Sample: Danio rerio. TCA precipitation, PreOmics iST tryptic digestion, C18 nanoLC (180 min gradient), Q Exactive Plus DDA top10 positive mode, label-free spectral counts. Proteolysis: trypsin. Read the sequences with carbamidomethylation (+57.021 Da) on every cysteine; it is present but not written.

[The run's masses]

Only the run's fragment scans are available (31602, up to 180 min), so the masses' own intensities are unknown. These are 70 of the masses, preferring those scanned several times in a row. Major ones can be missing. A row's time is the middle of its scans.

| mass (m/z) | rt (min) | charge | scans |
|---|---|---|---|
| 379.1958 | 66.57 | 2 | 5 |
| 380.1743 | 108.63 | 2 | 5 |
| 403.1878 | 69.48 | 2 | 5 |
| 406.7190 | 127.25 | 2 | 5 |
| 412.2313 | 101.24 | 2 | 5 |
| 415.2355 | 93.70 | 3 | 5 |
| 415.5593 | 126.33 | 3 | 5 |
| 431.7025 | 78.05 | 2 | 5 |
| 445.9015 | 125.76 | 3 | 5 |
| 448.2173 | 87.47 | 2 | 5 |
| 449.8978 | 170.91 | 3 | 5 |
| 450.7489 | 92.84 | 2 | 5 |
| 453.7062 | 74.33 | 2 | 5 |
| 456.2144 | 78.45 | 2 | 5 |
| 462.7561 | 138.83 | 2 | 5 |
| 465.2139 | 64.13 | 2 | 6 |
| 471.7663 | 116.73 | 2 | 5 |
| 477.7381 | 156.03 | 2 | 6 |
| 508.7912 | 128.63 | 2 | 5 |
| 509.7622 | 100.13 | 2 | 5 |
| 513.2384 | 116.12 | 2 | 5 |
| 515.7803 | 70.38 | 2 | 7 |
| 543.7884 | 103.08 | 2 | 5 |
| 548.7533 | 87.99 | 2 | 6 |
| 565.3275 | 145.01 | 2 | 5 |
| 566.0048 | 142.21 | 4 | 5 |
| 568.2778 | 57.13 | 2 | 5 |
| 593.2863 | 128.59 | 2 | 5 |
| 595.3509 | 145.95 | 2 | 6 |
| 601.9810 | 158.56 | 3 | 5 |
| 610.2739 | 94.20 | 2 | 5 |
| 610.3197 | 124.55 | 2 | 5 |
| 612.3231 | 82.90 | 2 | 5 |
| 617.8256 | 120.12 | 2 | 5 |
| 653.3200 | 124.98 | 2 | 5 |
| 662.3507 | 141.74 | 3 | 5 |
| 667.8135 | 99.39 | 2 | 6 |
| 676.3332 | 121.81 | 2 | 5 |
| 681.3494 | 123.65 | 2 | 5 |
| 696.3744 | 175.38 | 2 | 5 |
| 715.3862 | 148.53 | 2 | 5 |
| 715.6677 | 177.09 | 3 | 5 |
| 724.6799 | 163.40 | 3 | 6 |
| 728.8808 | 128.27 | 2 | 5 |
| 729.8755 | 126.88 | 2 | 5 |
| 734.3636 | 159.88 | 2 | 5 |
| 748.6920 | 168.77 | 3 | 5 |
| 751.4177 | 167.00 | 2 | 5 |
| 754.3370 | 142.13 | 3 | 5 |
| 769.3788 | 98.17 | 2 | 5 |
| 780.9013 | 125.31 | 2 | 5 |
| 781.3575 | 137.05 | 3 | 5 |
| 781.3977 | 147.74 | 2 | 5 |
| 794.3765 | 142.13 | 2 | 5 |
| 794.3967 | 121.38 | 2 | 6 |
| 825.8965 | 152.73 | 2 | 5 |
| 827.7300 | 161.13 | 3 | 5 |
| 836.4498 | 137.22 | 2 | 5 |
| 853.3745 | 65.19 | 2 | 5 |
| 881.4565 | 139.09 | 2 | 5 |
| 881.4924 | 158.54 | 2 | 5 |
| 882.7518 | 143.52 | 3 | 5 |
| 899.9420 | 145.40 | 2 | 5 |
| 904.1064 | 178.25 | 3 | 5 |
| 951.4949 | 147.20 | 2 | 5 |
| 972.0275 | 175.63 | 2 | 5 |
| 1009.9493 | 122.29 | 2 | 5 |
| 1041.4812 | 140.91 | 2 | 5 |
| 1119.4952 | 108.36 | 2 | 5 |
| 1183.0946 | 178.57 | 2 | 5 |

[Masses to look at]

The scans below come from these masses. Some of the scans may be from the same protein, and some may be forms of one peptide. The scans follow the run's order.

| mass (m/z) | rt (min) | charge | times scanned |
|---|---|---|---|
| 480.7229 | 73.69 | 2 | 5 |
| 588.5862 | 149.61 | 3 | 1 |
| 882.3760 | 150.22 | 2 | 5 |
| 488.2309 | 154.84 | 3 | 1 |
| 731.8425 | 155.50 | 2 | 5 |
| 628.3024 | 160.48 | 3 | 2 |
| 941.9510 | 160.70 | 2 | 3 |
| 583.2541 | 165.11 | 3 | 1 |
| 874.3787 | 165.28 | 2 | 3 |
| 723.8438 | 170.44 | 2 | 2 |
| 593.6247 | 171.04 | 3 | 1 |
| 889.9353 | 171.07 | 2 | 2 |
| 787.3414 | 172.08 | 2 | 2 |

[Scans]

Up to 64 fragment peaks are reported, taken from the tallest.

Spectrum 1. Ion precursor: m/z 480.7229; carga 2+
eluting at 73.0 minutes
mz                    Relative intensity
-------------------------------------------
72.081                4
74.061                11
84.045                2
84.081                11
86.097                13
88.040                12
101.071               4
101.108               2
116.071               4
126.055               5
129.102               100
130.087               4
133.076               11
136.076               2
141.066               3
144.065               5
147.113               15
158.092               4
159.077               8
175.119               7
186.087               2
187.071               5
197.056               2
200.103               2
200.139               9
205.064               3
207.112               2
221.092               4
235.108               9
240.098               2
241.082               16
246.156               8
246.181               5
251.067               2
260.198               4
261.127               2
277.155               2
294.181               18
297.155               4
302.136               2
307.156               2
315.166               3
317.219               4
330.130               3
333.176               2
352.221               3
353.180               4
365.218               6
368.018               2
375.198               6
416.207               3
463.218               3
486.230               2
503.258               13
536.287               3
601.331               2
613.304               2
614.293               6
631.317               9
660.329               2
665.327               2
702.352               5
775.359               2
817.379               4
Labelled peaks: 74.061 immonium T | 84.045 immonium E-H2O | 88.040 immonium D | 101.071 immonium Q | 116.071 a1 | 144.065 b1 | 158.092 y1-NH3 | 175.119 y1 | 241.082 b2-H2O | 246.156 y2 | 302.136 a3 | 307.156 y5-H2O^2 | 330.130 b3 | 375.198 y3 | 486.230 y4-NH3 | 503.258 y4 | 613.304 y5-H2O | 614.293 y5-NH3 | 631.317 y5 | 702.352 y6 | 817.379 y7
Best hit: [Acetyl]-TDAQQEAR
Est. probability: 99%
Source protein: Troponin C, skeletal muscle (tnnc2.2, Q9I8U8)

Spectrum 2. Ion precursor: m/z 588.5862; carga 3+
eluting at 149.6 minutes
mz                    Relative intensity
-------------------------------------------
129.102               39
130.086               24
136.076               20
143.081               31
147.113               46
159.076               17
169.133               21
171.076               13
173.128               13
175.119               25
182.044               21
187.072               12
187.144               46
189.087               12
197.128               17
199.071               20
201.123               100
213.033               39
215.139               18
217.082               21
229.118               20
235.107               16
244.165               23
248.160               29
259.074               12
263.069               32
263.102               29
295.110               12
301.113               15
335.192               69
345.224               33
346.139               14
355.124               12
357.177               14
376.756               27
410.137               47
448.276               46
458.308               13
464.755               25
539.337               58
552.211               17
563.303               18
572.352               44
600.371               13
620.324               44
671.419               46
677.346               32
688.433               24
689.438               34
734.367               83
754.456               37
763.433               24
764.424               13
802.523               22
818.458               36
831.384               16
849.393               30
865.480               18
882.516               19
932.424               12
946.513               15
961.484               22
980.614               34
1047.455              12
Labelled peaks: 129.102 y1-H2O | 130.086 y1-NH3 | 143.081 b2 | 147.113 y1 | 248.160 y2 | 335.192 y3 | 410.137 int(FDM[Oxidation]) | 448.276 y4 | 552.211 b5 | 563.303 y5 | 620.324 y6 | 677.346 y7 | 734.367 y8 | 831.384 y9-H2O | 849.393 y9 | 932.424 y10-H2O | 1047.455 y11-H2O
Best hit: AAFDM[Oxidation]FDTDGGGDISTK
Est. probability: 99%
Source protein: Troponin C, skeletal muscle (tnnc2.2, Q9I8U8)

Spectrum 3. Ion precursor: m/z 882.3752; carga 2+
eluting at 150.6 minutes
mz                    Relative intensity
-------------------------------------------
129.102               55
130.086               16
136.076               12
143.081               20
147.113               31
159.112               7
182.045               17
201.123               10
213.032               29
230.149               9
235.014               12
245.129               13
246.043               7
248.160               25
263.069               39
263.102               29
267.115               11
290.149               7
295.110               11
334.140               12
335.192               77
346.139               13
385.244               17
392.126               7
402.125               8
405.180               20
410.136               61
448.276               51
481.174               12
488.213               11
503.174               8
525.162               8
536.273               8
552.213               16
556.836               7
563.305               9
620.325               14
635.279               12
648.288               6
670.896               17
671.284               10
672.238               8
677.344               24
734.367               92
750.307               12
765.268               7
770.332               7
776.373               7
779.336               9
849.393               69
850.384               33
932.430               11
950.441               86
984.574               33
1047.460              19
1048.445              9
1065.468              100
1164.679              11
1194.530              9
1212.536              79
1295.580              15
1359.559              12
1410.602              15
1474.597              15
The same neutral mass as scan 2, at another charge. The peaks in common include that scan's y2, y3, y4, y5, y6, y7, y8 and y9.
Labelled peaks: 129.102 y1-H2O | 130.086 y1-NH3 | 143.081 b2 | 147.113 y1 | 201.123 int(IS) | 230.149 y2-H2O | 248.160 y2 | 263.069 int(DM[Oxidation]) | 263.102 int(FD) | 267.115 int(M[Oxidation]F-CO) | 290.149 b3 | 295.110 int(M[Oxidation]F) | 334.140 int(AFD) | 335.192 y3 | 405.180 b4 | 410.136 int(FDM[Oxidation]) | 448.276 y4 | 481.174 int(AFDM[Oxidation]) | 488.213 b5-CH4SO | 525.162 int(DM[Oxidation]FD) | 552.213 b5 | 563.305 y5 | 620.325 y6 | 635.279 b6-CH4SO | 671.284 y13-H2O^2 | 677.344 y7 | 734.367 y8 | 750.307 b7-CH4SO | 849.393 y9 | 932.430 y10-H2O | 950.441 y10 | 1047.460 y11-H2O | 1048.445 y11-NH3 | 1065.468 y11 | 1194.530 y12-H2O | 1212.536 y12 | 1295.580 y13-CH4SO | 1410.602 y14-CH4SO | 1474.597 y14
Best hit: AAFDM[Oxidation]FDTDGGGDISTK
Est. probability: 99%
Source protein: Troponin C, skeletal muscle (tnnc2.2, Q9I8U8)

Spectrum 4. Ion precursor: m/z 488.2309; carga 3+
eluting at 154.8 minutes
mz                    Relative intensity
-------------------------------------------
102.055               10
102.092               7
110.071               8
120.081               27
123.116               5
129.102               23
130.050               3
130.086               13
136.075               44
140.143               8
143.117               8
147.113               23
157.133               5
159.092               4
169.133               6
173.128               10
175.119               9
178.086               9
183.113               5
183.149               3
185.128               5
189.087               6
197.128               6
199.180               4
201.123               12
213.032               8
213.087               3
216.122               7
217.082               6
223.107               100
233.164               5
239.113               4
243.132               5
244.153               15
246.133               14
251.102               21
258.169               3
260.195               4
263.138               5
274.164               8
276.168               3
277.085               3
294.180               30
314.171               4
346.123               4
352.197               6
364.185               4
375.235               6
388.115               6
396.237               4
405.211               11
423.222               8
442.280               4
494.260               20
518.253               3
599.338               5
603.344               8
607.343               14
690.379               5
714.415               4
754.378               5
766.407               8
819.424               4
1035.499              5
Labelled peaks: 102.055 immonium E | 120.081 immonium F | 129.102 y1-H2O | 130.086 y1-NH3 | 136.075 immonium Y | 147.113 y1 | 157.133 int(LA-CO) | 173.128 int(LS-CO) | 183.113 int(LS-H2O) | 185.128 int(LA) | 189.087 int(SE-CO) | 201.123 int(LS) | 217.082 int(SE) | 223.107 a2 | 251.102 b2 | 276.168 y2-H2O | 277.085 int(EM[Oxidation]) | 294.180 y2 | 314.171 int(LAE) | 346.123 int(SEE) | 364.185 b3 | 405.211 y3-H2O | 423.222 y3 | 494.260 y4 | 607.343 y5 | 690.379 y6-CH4SO | 754.378 y6 | 819.424 y7-CH4SO | 1035.499 y9-CH4SO
Best hit: SYLSEEM[Oxidation]LAEFK
Est. probability: 99%
Source protein: Troponin C, skeletal muscle (tnnc2.2, Q9I8U8)

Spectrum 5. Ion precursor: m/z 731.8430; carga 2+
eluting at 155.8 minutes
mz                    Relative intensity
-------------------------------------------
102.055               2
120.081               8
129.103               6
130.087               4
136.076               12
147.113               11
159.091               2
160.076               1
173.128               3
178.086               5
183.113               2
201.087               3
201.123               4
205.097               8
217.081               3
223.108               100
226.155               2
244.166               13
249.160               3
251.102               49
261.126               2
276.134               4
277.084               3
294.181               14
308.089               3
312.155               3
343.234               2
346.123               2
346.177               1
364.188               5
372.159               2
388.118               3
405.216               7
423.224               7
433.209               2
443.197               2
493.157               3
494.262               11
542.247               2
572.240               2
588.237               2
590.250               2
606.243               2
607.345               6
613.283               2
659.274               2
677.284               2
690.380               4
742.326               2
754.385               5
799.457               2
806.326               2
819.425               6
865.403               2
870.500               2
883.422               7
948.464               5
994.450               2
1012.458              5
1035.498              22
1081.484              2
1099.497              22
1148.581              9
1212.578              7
Same neutral mass as scan 4, in a different charge state. Shared peaks include that scan's b2, b3, y1, y2, y3, y4, y5 and y6.
Labelled peaks: 102.055 immonium E | 120.081 immonium F | 129.103 y1-H2O | 130.087 y1-NH3 | 136.076 immonium Y | 147.113 y1 | 173.128 int(LS-CO) | 183.113 int(LS-H2O) | 201.087 int(AE) | 201.123 int(LS) | 217.081 int(SE) | 223.108 a2 | 251.102 b2 | 261.126 int(M[Oxidation]L) | 277.084 int(EM[Oxidation]) | 294.181 y2 | 346.123 int(SEE) | 346.177 b3-H2O | 364.188 b3 | 405.216 y3-H2O | 423.224 y3 | 433.209 b4-H2O | 493.157 int(SEEM[Oxidation]) | 494.262 y4 | 607.345 y5 | 690.380 y6-CH4SO | 754.385 y6 | 819.425 y7-CH4SO | 883.422 y7 | 948.464 y8-CH4SO | 994.450 y8-H2O | 1012.458 y8 | 1035.498 y9-CH4SO | 1081.484 y9-H2O | 1099.497 y9 | 1148.581 y10-CH4SO | 1212.578 y10
Best hit: SYLSEEM[Oxidation]LAEFK
Est. probability: 99%
Source protein: Troponin C, skeletal muscle (tnnc2.2, Q9I8U8)

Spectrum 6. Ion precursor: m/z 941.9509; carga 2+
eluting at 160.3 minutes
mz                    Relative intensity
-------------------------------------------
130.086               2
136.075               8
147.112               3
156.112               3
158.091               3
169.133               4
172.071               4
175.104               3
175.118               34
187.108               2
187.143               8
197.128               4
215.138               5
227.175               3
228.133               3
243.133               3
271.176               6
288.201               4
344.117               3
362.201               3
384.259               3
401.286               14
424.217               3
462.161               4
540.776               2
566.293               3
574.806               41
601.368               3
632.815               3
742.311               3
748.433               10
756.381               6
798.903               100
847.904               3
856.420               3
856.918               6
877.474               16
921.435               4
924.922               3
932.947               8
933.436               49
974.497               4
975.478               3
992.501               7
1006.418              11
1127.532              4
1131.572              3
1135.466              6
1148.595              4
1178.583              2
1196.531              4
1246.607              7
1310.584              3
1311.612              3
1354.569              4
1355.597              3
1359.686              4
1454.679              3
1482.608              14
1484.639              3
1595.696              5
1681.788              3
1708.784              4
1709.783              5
Labelled peaks: 136.075 immonium Y | 158.091 y1-NH3 | 172.071 b2 | 175.118 y1 | 215.138 int(EI-CO) | 227.175 int(II) | 243.133 int(EI) | 271.176 y2-NH3 | 288.201 y2 | 344.117 b4 | 384.259 y3-NH3 | 401.286 y3 | 566.293 y9-NH3^2 | 574.806 y9^2 | 601.368 y5 | 748.433 y6 | 798.903 y13^2 | 847.904 y14-NH3^2 | 856.420 y14^2 | 856.918 y14^2 M+1 | 877.474 y7 | 932.947 prec-H2O^2 | 933.436 prec-NH3^2 | 974.497 y8-H2O | 975.478 y8-NH3 | 992.501 y8 | 1006.418 b9 | 1131.572 y9-NH3 | 1135.466 b10 | 1148.595 y9 | 1246.607 y10-NH3 | 1359.686 y11-NH3 | 1482.608 b13 | 1595.696 b14 | 1708.784 b15 | 1709.783 b15 M+1
Best hit: NGDGYIDRDEFAEIIR
Est. probability: 99%
Source protein: Troponin C, skeletal muscle (tnnc2.2, Q9I8U8)

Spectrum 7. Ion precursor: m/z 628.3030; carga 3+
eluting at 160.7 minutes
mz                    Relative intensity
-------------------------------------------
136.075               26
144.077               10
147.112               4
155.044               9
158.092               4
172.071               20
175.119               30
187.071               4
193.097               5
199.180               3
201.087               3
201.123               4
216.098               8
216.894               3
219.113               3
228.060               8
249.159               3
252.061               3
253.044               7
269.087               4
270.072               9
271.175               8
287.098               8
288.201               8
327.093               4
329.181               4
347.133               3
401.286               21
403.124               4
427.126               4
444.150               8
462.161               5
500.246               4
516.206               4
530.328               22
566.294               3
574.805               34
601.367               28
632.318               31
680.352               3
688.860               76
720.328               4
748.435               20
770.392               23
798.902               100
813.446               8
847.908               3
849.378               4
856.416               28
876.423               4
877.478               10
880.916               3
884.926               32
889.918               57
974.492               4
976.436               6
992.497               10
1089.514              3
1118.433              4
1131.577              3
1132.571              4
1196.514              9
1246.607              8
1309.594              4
Same neutral mass as scan 6, in a different charge state and at about the same time. Shared peaks include that scan's y3, y5, y6, y7, y8, y9^2, y13^2 and y14^2.
Labelled peaks: 136.075 immonium Y | 144.077 a2 | 155.044 b2-NH3 | 158.092 y1-NH3 | 172.071 b2 | 175.119 y1 | 201.087 int(AE) | 219.113 int(FA) | 269.087 b3-H2O | 270.072 b3-NH3 | 271.175 y2-NH3 | 287.098 b3 | 288.201 y2 | 327.093 b4-NH3 | 401.286 y3 | 500.246 int(IDRD) | 516.206 int(DRDE) | 530.328 y4 | 566.294 y9-NH3^2 | 574.805 y9^2 | 601.367 y5 | 632.318 y10^2 | 680.352 y11-NH3^2 | 688.860 y11^2 | 748.435 y6 | 770.392 y12^2 | 798.902 y13^2 | 847.908 y14-NH3^2 | 856.416 y14^2 | 877.478 y7 | 884.926 y15^2 | 974.492 y8-H2O | 992.497 y8 | 1118.433 b10-NH3 | 1131.577 y9-NH3 | 1132.571 y9-NH3 M+1 | 1246.607 y10-NH3
Best hit: NGDGYIDRDEFAEIIR
Est. probability: 99%
Source protein: Troponin C, skeletal muscle (tnnc2.2, Q9I8U8)

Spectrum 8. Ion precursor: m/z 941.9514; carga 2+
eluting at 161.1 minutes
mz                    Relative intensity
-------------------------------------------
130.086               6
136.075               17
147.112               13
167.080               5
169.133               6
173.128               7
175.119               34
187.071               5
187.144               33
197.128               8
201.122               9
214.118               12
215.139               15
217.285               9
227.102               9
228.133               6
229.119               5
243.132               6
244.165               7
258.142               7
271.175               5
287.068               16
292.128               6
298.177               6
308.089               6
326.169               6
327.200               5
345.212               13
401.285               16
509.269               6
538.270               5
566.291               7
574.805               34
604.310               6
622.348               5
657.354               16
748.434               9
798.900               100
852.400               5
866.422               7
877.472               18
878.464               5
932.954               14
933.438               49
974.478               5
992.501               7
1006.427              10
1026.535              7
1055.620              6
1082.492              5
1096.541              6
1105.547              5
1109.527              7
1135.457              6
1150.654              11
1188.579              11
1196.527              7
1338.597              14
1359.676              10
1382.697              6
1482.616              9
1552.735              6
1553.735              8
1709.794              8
The same precursor as scan 6. The peaks in common include scan 6's b13, y1, y3, y6, y7, y8, y9^2 and y13^2.
Labelled peaks: 136.075 immonium Y | 175.119 y1 | 201.122 int(ID-CO) | 215.139 int(EI-CO) | 229.119 int(ID) | 243.132 int(EI) | 271.175 y2-NH3 | 401.285 y3 | 566.291 y9-NH3^2 | 574.805 y9^2 | 748.434 y6 | 798.900 y13^2 | 877.472 y7 | 933.438 prec-NH3^2 | 992.501 y8 | 1006.427 b9 | 1135.457 b10 | 1359.676 y11-NH3 | 1482.616 b13
Best hit: NGDGYIDRDEFAEIIR
Est. probability: 90%
Source protein: Troponin C, skeletal muscle (tnnc2.2, Q9I8U8)

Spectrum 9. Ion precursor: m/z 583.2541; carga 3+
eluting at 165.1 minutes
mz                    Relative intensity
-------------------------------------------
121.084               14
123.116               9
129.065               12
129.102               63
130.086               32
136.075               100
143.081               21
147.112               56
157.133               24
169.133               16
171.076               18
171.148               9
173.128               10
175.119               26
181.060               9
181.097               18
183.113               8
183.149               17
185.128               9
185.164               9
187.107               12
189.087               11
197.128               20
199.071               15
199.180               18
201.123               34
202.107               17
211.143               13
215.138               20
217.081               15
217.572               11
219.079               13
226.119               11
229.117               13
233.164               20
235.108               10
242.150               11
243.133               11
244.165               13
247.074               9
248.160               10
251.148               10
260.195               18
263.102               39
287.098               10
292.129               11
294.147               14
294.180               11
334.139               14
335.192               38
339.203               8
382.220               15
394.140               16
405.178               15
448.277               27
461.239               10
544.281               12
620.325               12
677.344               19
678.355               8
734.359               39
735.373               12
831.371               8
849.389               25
Relative to scan 3, the neutral mass is about 16.00 Da lighter. Shared peaks include that scan's y1, y2, y3, y4, y6, y7, y8 and y9.
Labelled peaks: 129.102 y1-H2O | 130.086 y1-NH3 | 143.081 b2 | 147.112 y1 | 248.160 y2 | 287.098 int(DGGG) | 334.139 int(AFD) | 335.192 y3 | 394.140 int(FDM) | 405.178 b4 | 448.277 y4 | 620.325 y6 | 677.344 y7 | 734.359 y8 | 831.371 y9-H2O | 849.389 y9
Best hit: AAFDMFDTDGGGDISTK
Est. probability: 99%
Source protein: Troponin C, skeletal muscle (tnnc2.2, Q9I8U8)

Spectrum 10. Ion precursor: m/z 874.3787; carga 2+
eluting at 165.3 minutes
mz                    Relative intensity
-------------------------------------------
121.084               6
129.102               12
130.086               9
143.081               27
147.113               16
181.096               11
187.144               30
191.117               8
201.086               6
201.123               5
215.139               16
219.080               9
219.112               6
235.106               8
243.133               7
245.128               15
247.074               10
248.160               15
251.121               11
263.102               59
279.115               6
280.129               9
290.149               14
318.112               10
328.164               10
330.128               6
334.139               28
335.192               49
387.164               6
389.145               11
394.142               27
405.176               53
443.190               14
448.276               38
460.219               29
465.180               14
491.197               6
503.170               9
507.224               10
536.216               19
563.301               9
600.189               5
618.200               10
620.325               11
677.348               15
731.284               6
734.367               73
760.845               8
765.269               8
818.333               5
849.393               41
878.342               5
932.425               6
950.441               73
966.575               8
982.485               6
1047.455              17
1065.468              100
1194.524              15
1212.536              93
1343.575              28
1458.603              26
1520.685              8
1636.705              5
The same neutral mass as scan 9, at another charge and at about the same time. Recurring here: scan 9's y1, y2, y3, y4, y6, y7, y8 and y9.
Labelled peaks: 129.102 y1-H2O | 130.086 y1-NH3 | 143.081 b2 | 147.113 y1 | 191.117 int(AF-CO) | 201.123 int(IS) | 219.080 int(DM-CO) | 219.112 int(AF) | 235.106 int(FD-CO) | 247.074 int(DM) | 248.160 y2 | 251.121 int(MF-CO) | 263.102 int(FD) | 279.115 int(MF) | 290.149 b3 | 334.139 int(AFD) | 335.192 y3 | 387.164 b4-H2O | 394.142 int(FDM) | 405.176 b4 | 448.276 y4 | 465.180 int(AFDM) | 536.216 b5 | 563.301 y5 | 620.325 y6 | 677.348 y7 | 734.367 y8 | 849.393 y9 | 932.425 y10-H2O | 950.441 y10 | 1047.455 y11-H2O | 1065.468 y11 | 1194.524 y12-H2O | 1212.536 y12 | 1343.575 y13 | 1458.603 y14
Best hit: AAFDMFDTDGGGDISTK
Est. probability: 99%
Source protein: Troponin C, skeletal muscle (tnnc2.2, Q9I8U8)

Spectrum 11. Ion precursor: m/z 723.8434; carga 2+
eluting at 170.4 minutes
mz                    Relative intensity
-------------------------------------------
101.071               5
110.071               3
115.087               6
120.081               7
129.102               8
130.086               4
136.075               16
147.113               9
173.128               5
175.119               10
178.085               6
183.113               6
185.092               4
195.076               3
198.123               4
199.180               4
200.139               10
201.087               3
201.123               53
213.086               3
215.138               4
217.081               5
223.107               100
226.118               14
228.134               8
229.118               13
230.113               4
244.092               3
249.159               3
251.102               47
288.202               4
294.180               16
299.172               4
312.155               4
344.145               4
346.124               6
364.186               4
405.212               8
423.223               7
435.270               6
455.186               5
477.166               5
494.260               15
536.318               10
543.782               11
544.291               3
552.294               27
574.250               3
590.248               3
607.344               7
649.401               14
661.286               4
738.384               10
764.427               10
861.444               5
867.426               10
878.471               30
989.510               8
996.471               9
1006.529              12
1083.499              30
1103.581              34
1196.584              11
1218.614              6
Against scan 4, the neutral mass is about 16.00 Da lighter. Recurring here: scan 4's b2, b3, y1, y2, y3, y4 and y5. Moved by the same mass: that scan's y6 to 738.384.
Labelled peaks: 120.081 immonium F | 129.102 y1-H2O | 130.086 y1-NH3 | 136.075 immonium Y | 147.113 y1 | 173.128 int(LS-CO) | 183.113 int(LS-H2O) | 201.087 int(AE) | 201.123 int(LS) | 217.081 int(SE) | 223.107 a2 | 251.102 b2 | 294.180 y2 | 346.124 int(SEE) | 364.186 b3 | 405.212 y3-H2O | 423.223 y3 | 477.166 int(SEEM) | 494.260 y4 | 607.344 y5 | 738.384 y6 | 867.426 y7 | 996.471 y8 | 1083.499 y9 | 1196.584 y10
Best hit: SYLSEEMLAEFK
Est. probability: 99%
Source protein: Troponin C, skeletal muscle (tnnc2.2, Q9I8U8)

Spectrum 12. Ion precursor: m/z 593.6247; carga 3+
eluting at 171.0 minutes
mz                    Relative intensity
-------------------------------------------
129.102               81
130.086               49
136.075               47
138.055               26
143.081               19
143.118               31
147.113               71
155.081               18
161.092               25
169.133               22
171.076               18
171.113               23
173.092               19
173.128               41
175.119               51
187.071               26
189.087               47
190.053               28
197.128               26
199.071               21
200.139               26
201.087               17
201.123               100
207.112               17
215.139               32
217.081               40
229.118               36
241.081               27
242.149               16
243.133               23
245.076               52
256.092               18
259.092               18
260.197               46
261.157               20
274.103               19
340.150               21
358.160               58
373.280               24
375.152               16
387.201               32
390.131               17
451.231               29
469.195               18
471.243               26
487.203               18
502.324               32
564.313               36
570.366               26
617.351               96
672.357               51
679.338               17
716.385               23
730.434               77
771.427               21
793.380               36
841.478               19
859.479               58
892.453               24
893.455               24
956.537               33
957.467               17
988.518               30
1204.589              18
Labelled peaks: 129.102 y1-H2O | 130.086 y1-NH3 | 147.113 y1 | 161.092 a2 | 171.076 b2-H2O | 189.087 b2 | 256.092 int(GES-H2O) | 260.197 y2 | 274.103 int(GES) | 340.150 int(EID-H2O) | 358.160 int(EID) | 373.280 y3 | 375.152 b4 | 471.243 int(IDEL) | 487.203 int(EEID) | 502.324 y4 | 617.351 y5 | 730.434 y6 | 859.479 y7 | 988.518 y8 | 1204.589 y10
Best hit: STGESISEEEIDELLK
Est. probability: 99%
Source protein: Troponin C, skeletal muscle (tnnc2.2, Q9I8U8)

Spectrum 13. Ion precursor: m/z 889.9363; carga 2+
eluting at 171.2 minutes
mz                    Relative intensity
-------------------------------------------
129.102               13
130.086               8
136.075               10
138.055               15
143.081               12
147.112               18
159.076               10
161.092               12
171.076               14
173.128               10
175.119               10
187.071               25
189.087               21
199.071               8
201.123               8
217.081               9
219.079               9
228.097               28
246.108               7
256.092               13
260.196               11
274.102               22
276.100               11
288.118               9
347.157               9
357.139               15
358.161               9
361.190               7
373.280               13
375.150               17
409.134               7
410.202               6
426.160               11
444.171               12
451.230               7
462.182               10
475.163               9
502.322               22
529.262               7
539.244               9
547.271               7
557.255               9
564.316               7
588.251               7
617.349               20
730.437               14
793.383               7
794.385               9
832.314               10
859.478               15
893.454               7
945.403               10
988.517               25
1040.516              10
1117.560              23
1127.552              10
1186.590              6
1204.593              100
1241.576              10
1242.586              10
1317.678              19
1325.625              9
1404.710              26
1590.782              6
The same neutral mass as scan 12, at another charge and at about the same time. The peaks in common include scan 12's y2, y3, y4, y5, y6, y7, y8 and y10.
Labelled peaks: 129.102 y1-H2O | 130.086 y1-NH3 | 147.112 y1 | 159.076 int(TG) | 161.092 a2 | 171.076 b2-H2O | 173.128 int(SI-CO) | 187.071 int(GE) | 189.087 b2 | 199.071 int(ES-H2O) | 201.123 int(SI) | 217.081 int(ES) | 228.097 b3-H2O | 246.108 b3 | 256.092 int(GES-H2O) | 260.196 y2 | 274.102 int(GES) | 288.118 int(TGE) | 347.157 a4 | 357.139 b4-H2O | 358.161 int(EID) | 373.280 y3 | 375.150 b4 | 444.171 b5-H2O | 462.182 b5 | 475.163 int(SEEE) | 502.322 y4 | 557.255 b6-H2O | 617.349 y5 | 730.437 y6 | 859.478 y7 | 988.517 y8 | 1117.560 y9 | 1186.590 y10-H2O | 1204.593 y10 | 1317.678 y11 | 1404.710 y12 | 1590.782 y14
Best hit: STGESISEEEIDELLK
Est. probability: 90%
Source protein: Troponin C, skeletal muscle (tnnc2.2, Q9I8U8)

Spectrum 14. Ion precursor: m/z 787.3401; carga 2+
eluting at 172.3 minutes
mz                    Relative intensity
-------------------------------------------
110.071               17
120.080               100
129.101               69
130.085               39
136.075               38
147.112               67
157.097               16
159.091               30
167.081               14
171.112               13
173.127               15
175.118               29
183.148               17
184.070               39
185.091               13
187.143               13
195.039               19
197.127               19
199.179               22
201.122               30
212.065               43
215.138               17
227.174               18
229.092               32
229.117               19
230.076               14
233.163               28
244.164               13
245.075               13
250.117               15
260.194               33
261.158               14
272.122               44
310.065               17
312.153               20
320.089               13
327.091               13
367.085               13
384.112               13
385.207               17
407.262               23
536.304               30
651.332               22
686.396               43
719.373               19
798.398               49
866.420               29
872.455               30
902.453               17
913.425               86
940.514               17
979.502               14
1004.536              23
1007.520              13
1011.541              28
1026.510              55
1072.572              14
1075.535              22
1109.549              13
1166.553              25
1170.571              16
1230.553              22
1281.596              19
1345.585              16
Labelled peaks: 120.080 immonium F | 129.101 y1-H2O | 130.085 y1-NH3 | 147.112 y1 | 212.065 b2-NH3 | 229.092 b2 | 260.194 y2 | 320.089 int(DGM[Oxidation]) | 327.091 b3-NH3 | 384.112 b4-NH3 | 407.262 y3 | 536.304 y4 | 651.332 y5 | 798.398 y6 | 913.425 y7 | 1026.510 y8 | 1109.549 y9-CH4SO | 1230.553 y10 | 1281.596 y11-CH4SO | 1345.585 y11
Best hit: NNDGM[Oxidation]LDFDEFLK
Est. probability: 90%
Source protein: Troponin C, skeletal muscle (tnnc2.2, Q9I8U8)

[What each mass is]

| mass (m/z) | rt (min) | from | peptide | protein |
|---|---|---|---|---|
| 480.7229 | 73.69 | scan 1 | [Acetyl]-TDAQQEAR | tnnc2.2 |
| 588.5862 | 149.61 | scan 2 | AAFDM[Oxidation]FDTDGGGDISTK | tnnc2.2 |
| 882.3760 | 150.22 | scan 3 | AAFDM[Oxidation]FDTDGGGDISTK | tnnc2.2 |
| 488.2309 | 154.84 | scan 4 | SYLSEEM[Oxidation]LAEFK | tnnc2.2 |
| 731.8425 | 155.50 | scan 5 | SYLSEEM[Oxidation]LAEFK | tnnc2.2 |
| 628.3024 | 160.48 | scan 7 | NGDGYIDRDEFAEIIR | tnnc2.2 |
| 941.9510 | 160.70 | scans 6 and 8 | NGDGYIDRDEFAEIIR | tnnc2.2 |
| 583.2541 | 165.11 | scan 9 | AAFDMFDTDGGGDISTK | tnnc2.2 |
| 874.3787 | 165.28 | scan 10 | AAFDMFDTDGGGDISTK | tnnc2.2 |
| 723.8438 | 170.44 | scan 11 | SYLSEEMLAEFK | tnnc2.2 |
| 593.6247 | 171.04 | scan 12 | STGESISEEEIDELLK | tnnc2.2 |
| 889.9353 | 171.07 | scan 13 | STGESISEEEIDELLK | tnnc2.2 |
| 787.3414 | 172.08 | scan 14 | NNDGM[Oxidation]LDFDEFLK | tnnc2.2 |

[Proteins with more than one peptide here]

- Scans 1, 2, 3, 4, 5, 6, 7, 8, 9, 10, 11, 12, 13 and 14: 6 peptides of Troponin C, skeletal muscle (tnnc2.2, Q9I8U8). These scans cover residues 2-38, 106-137 and 142-154 of its 160 residues.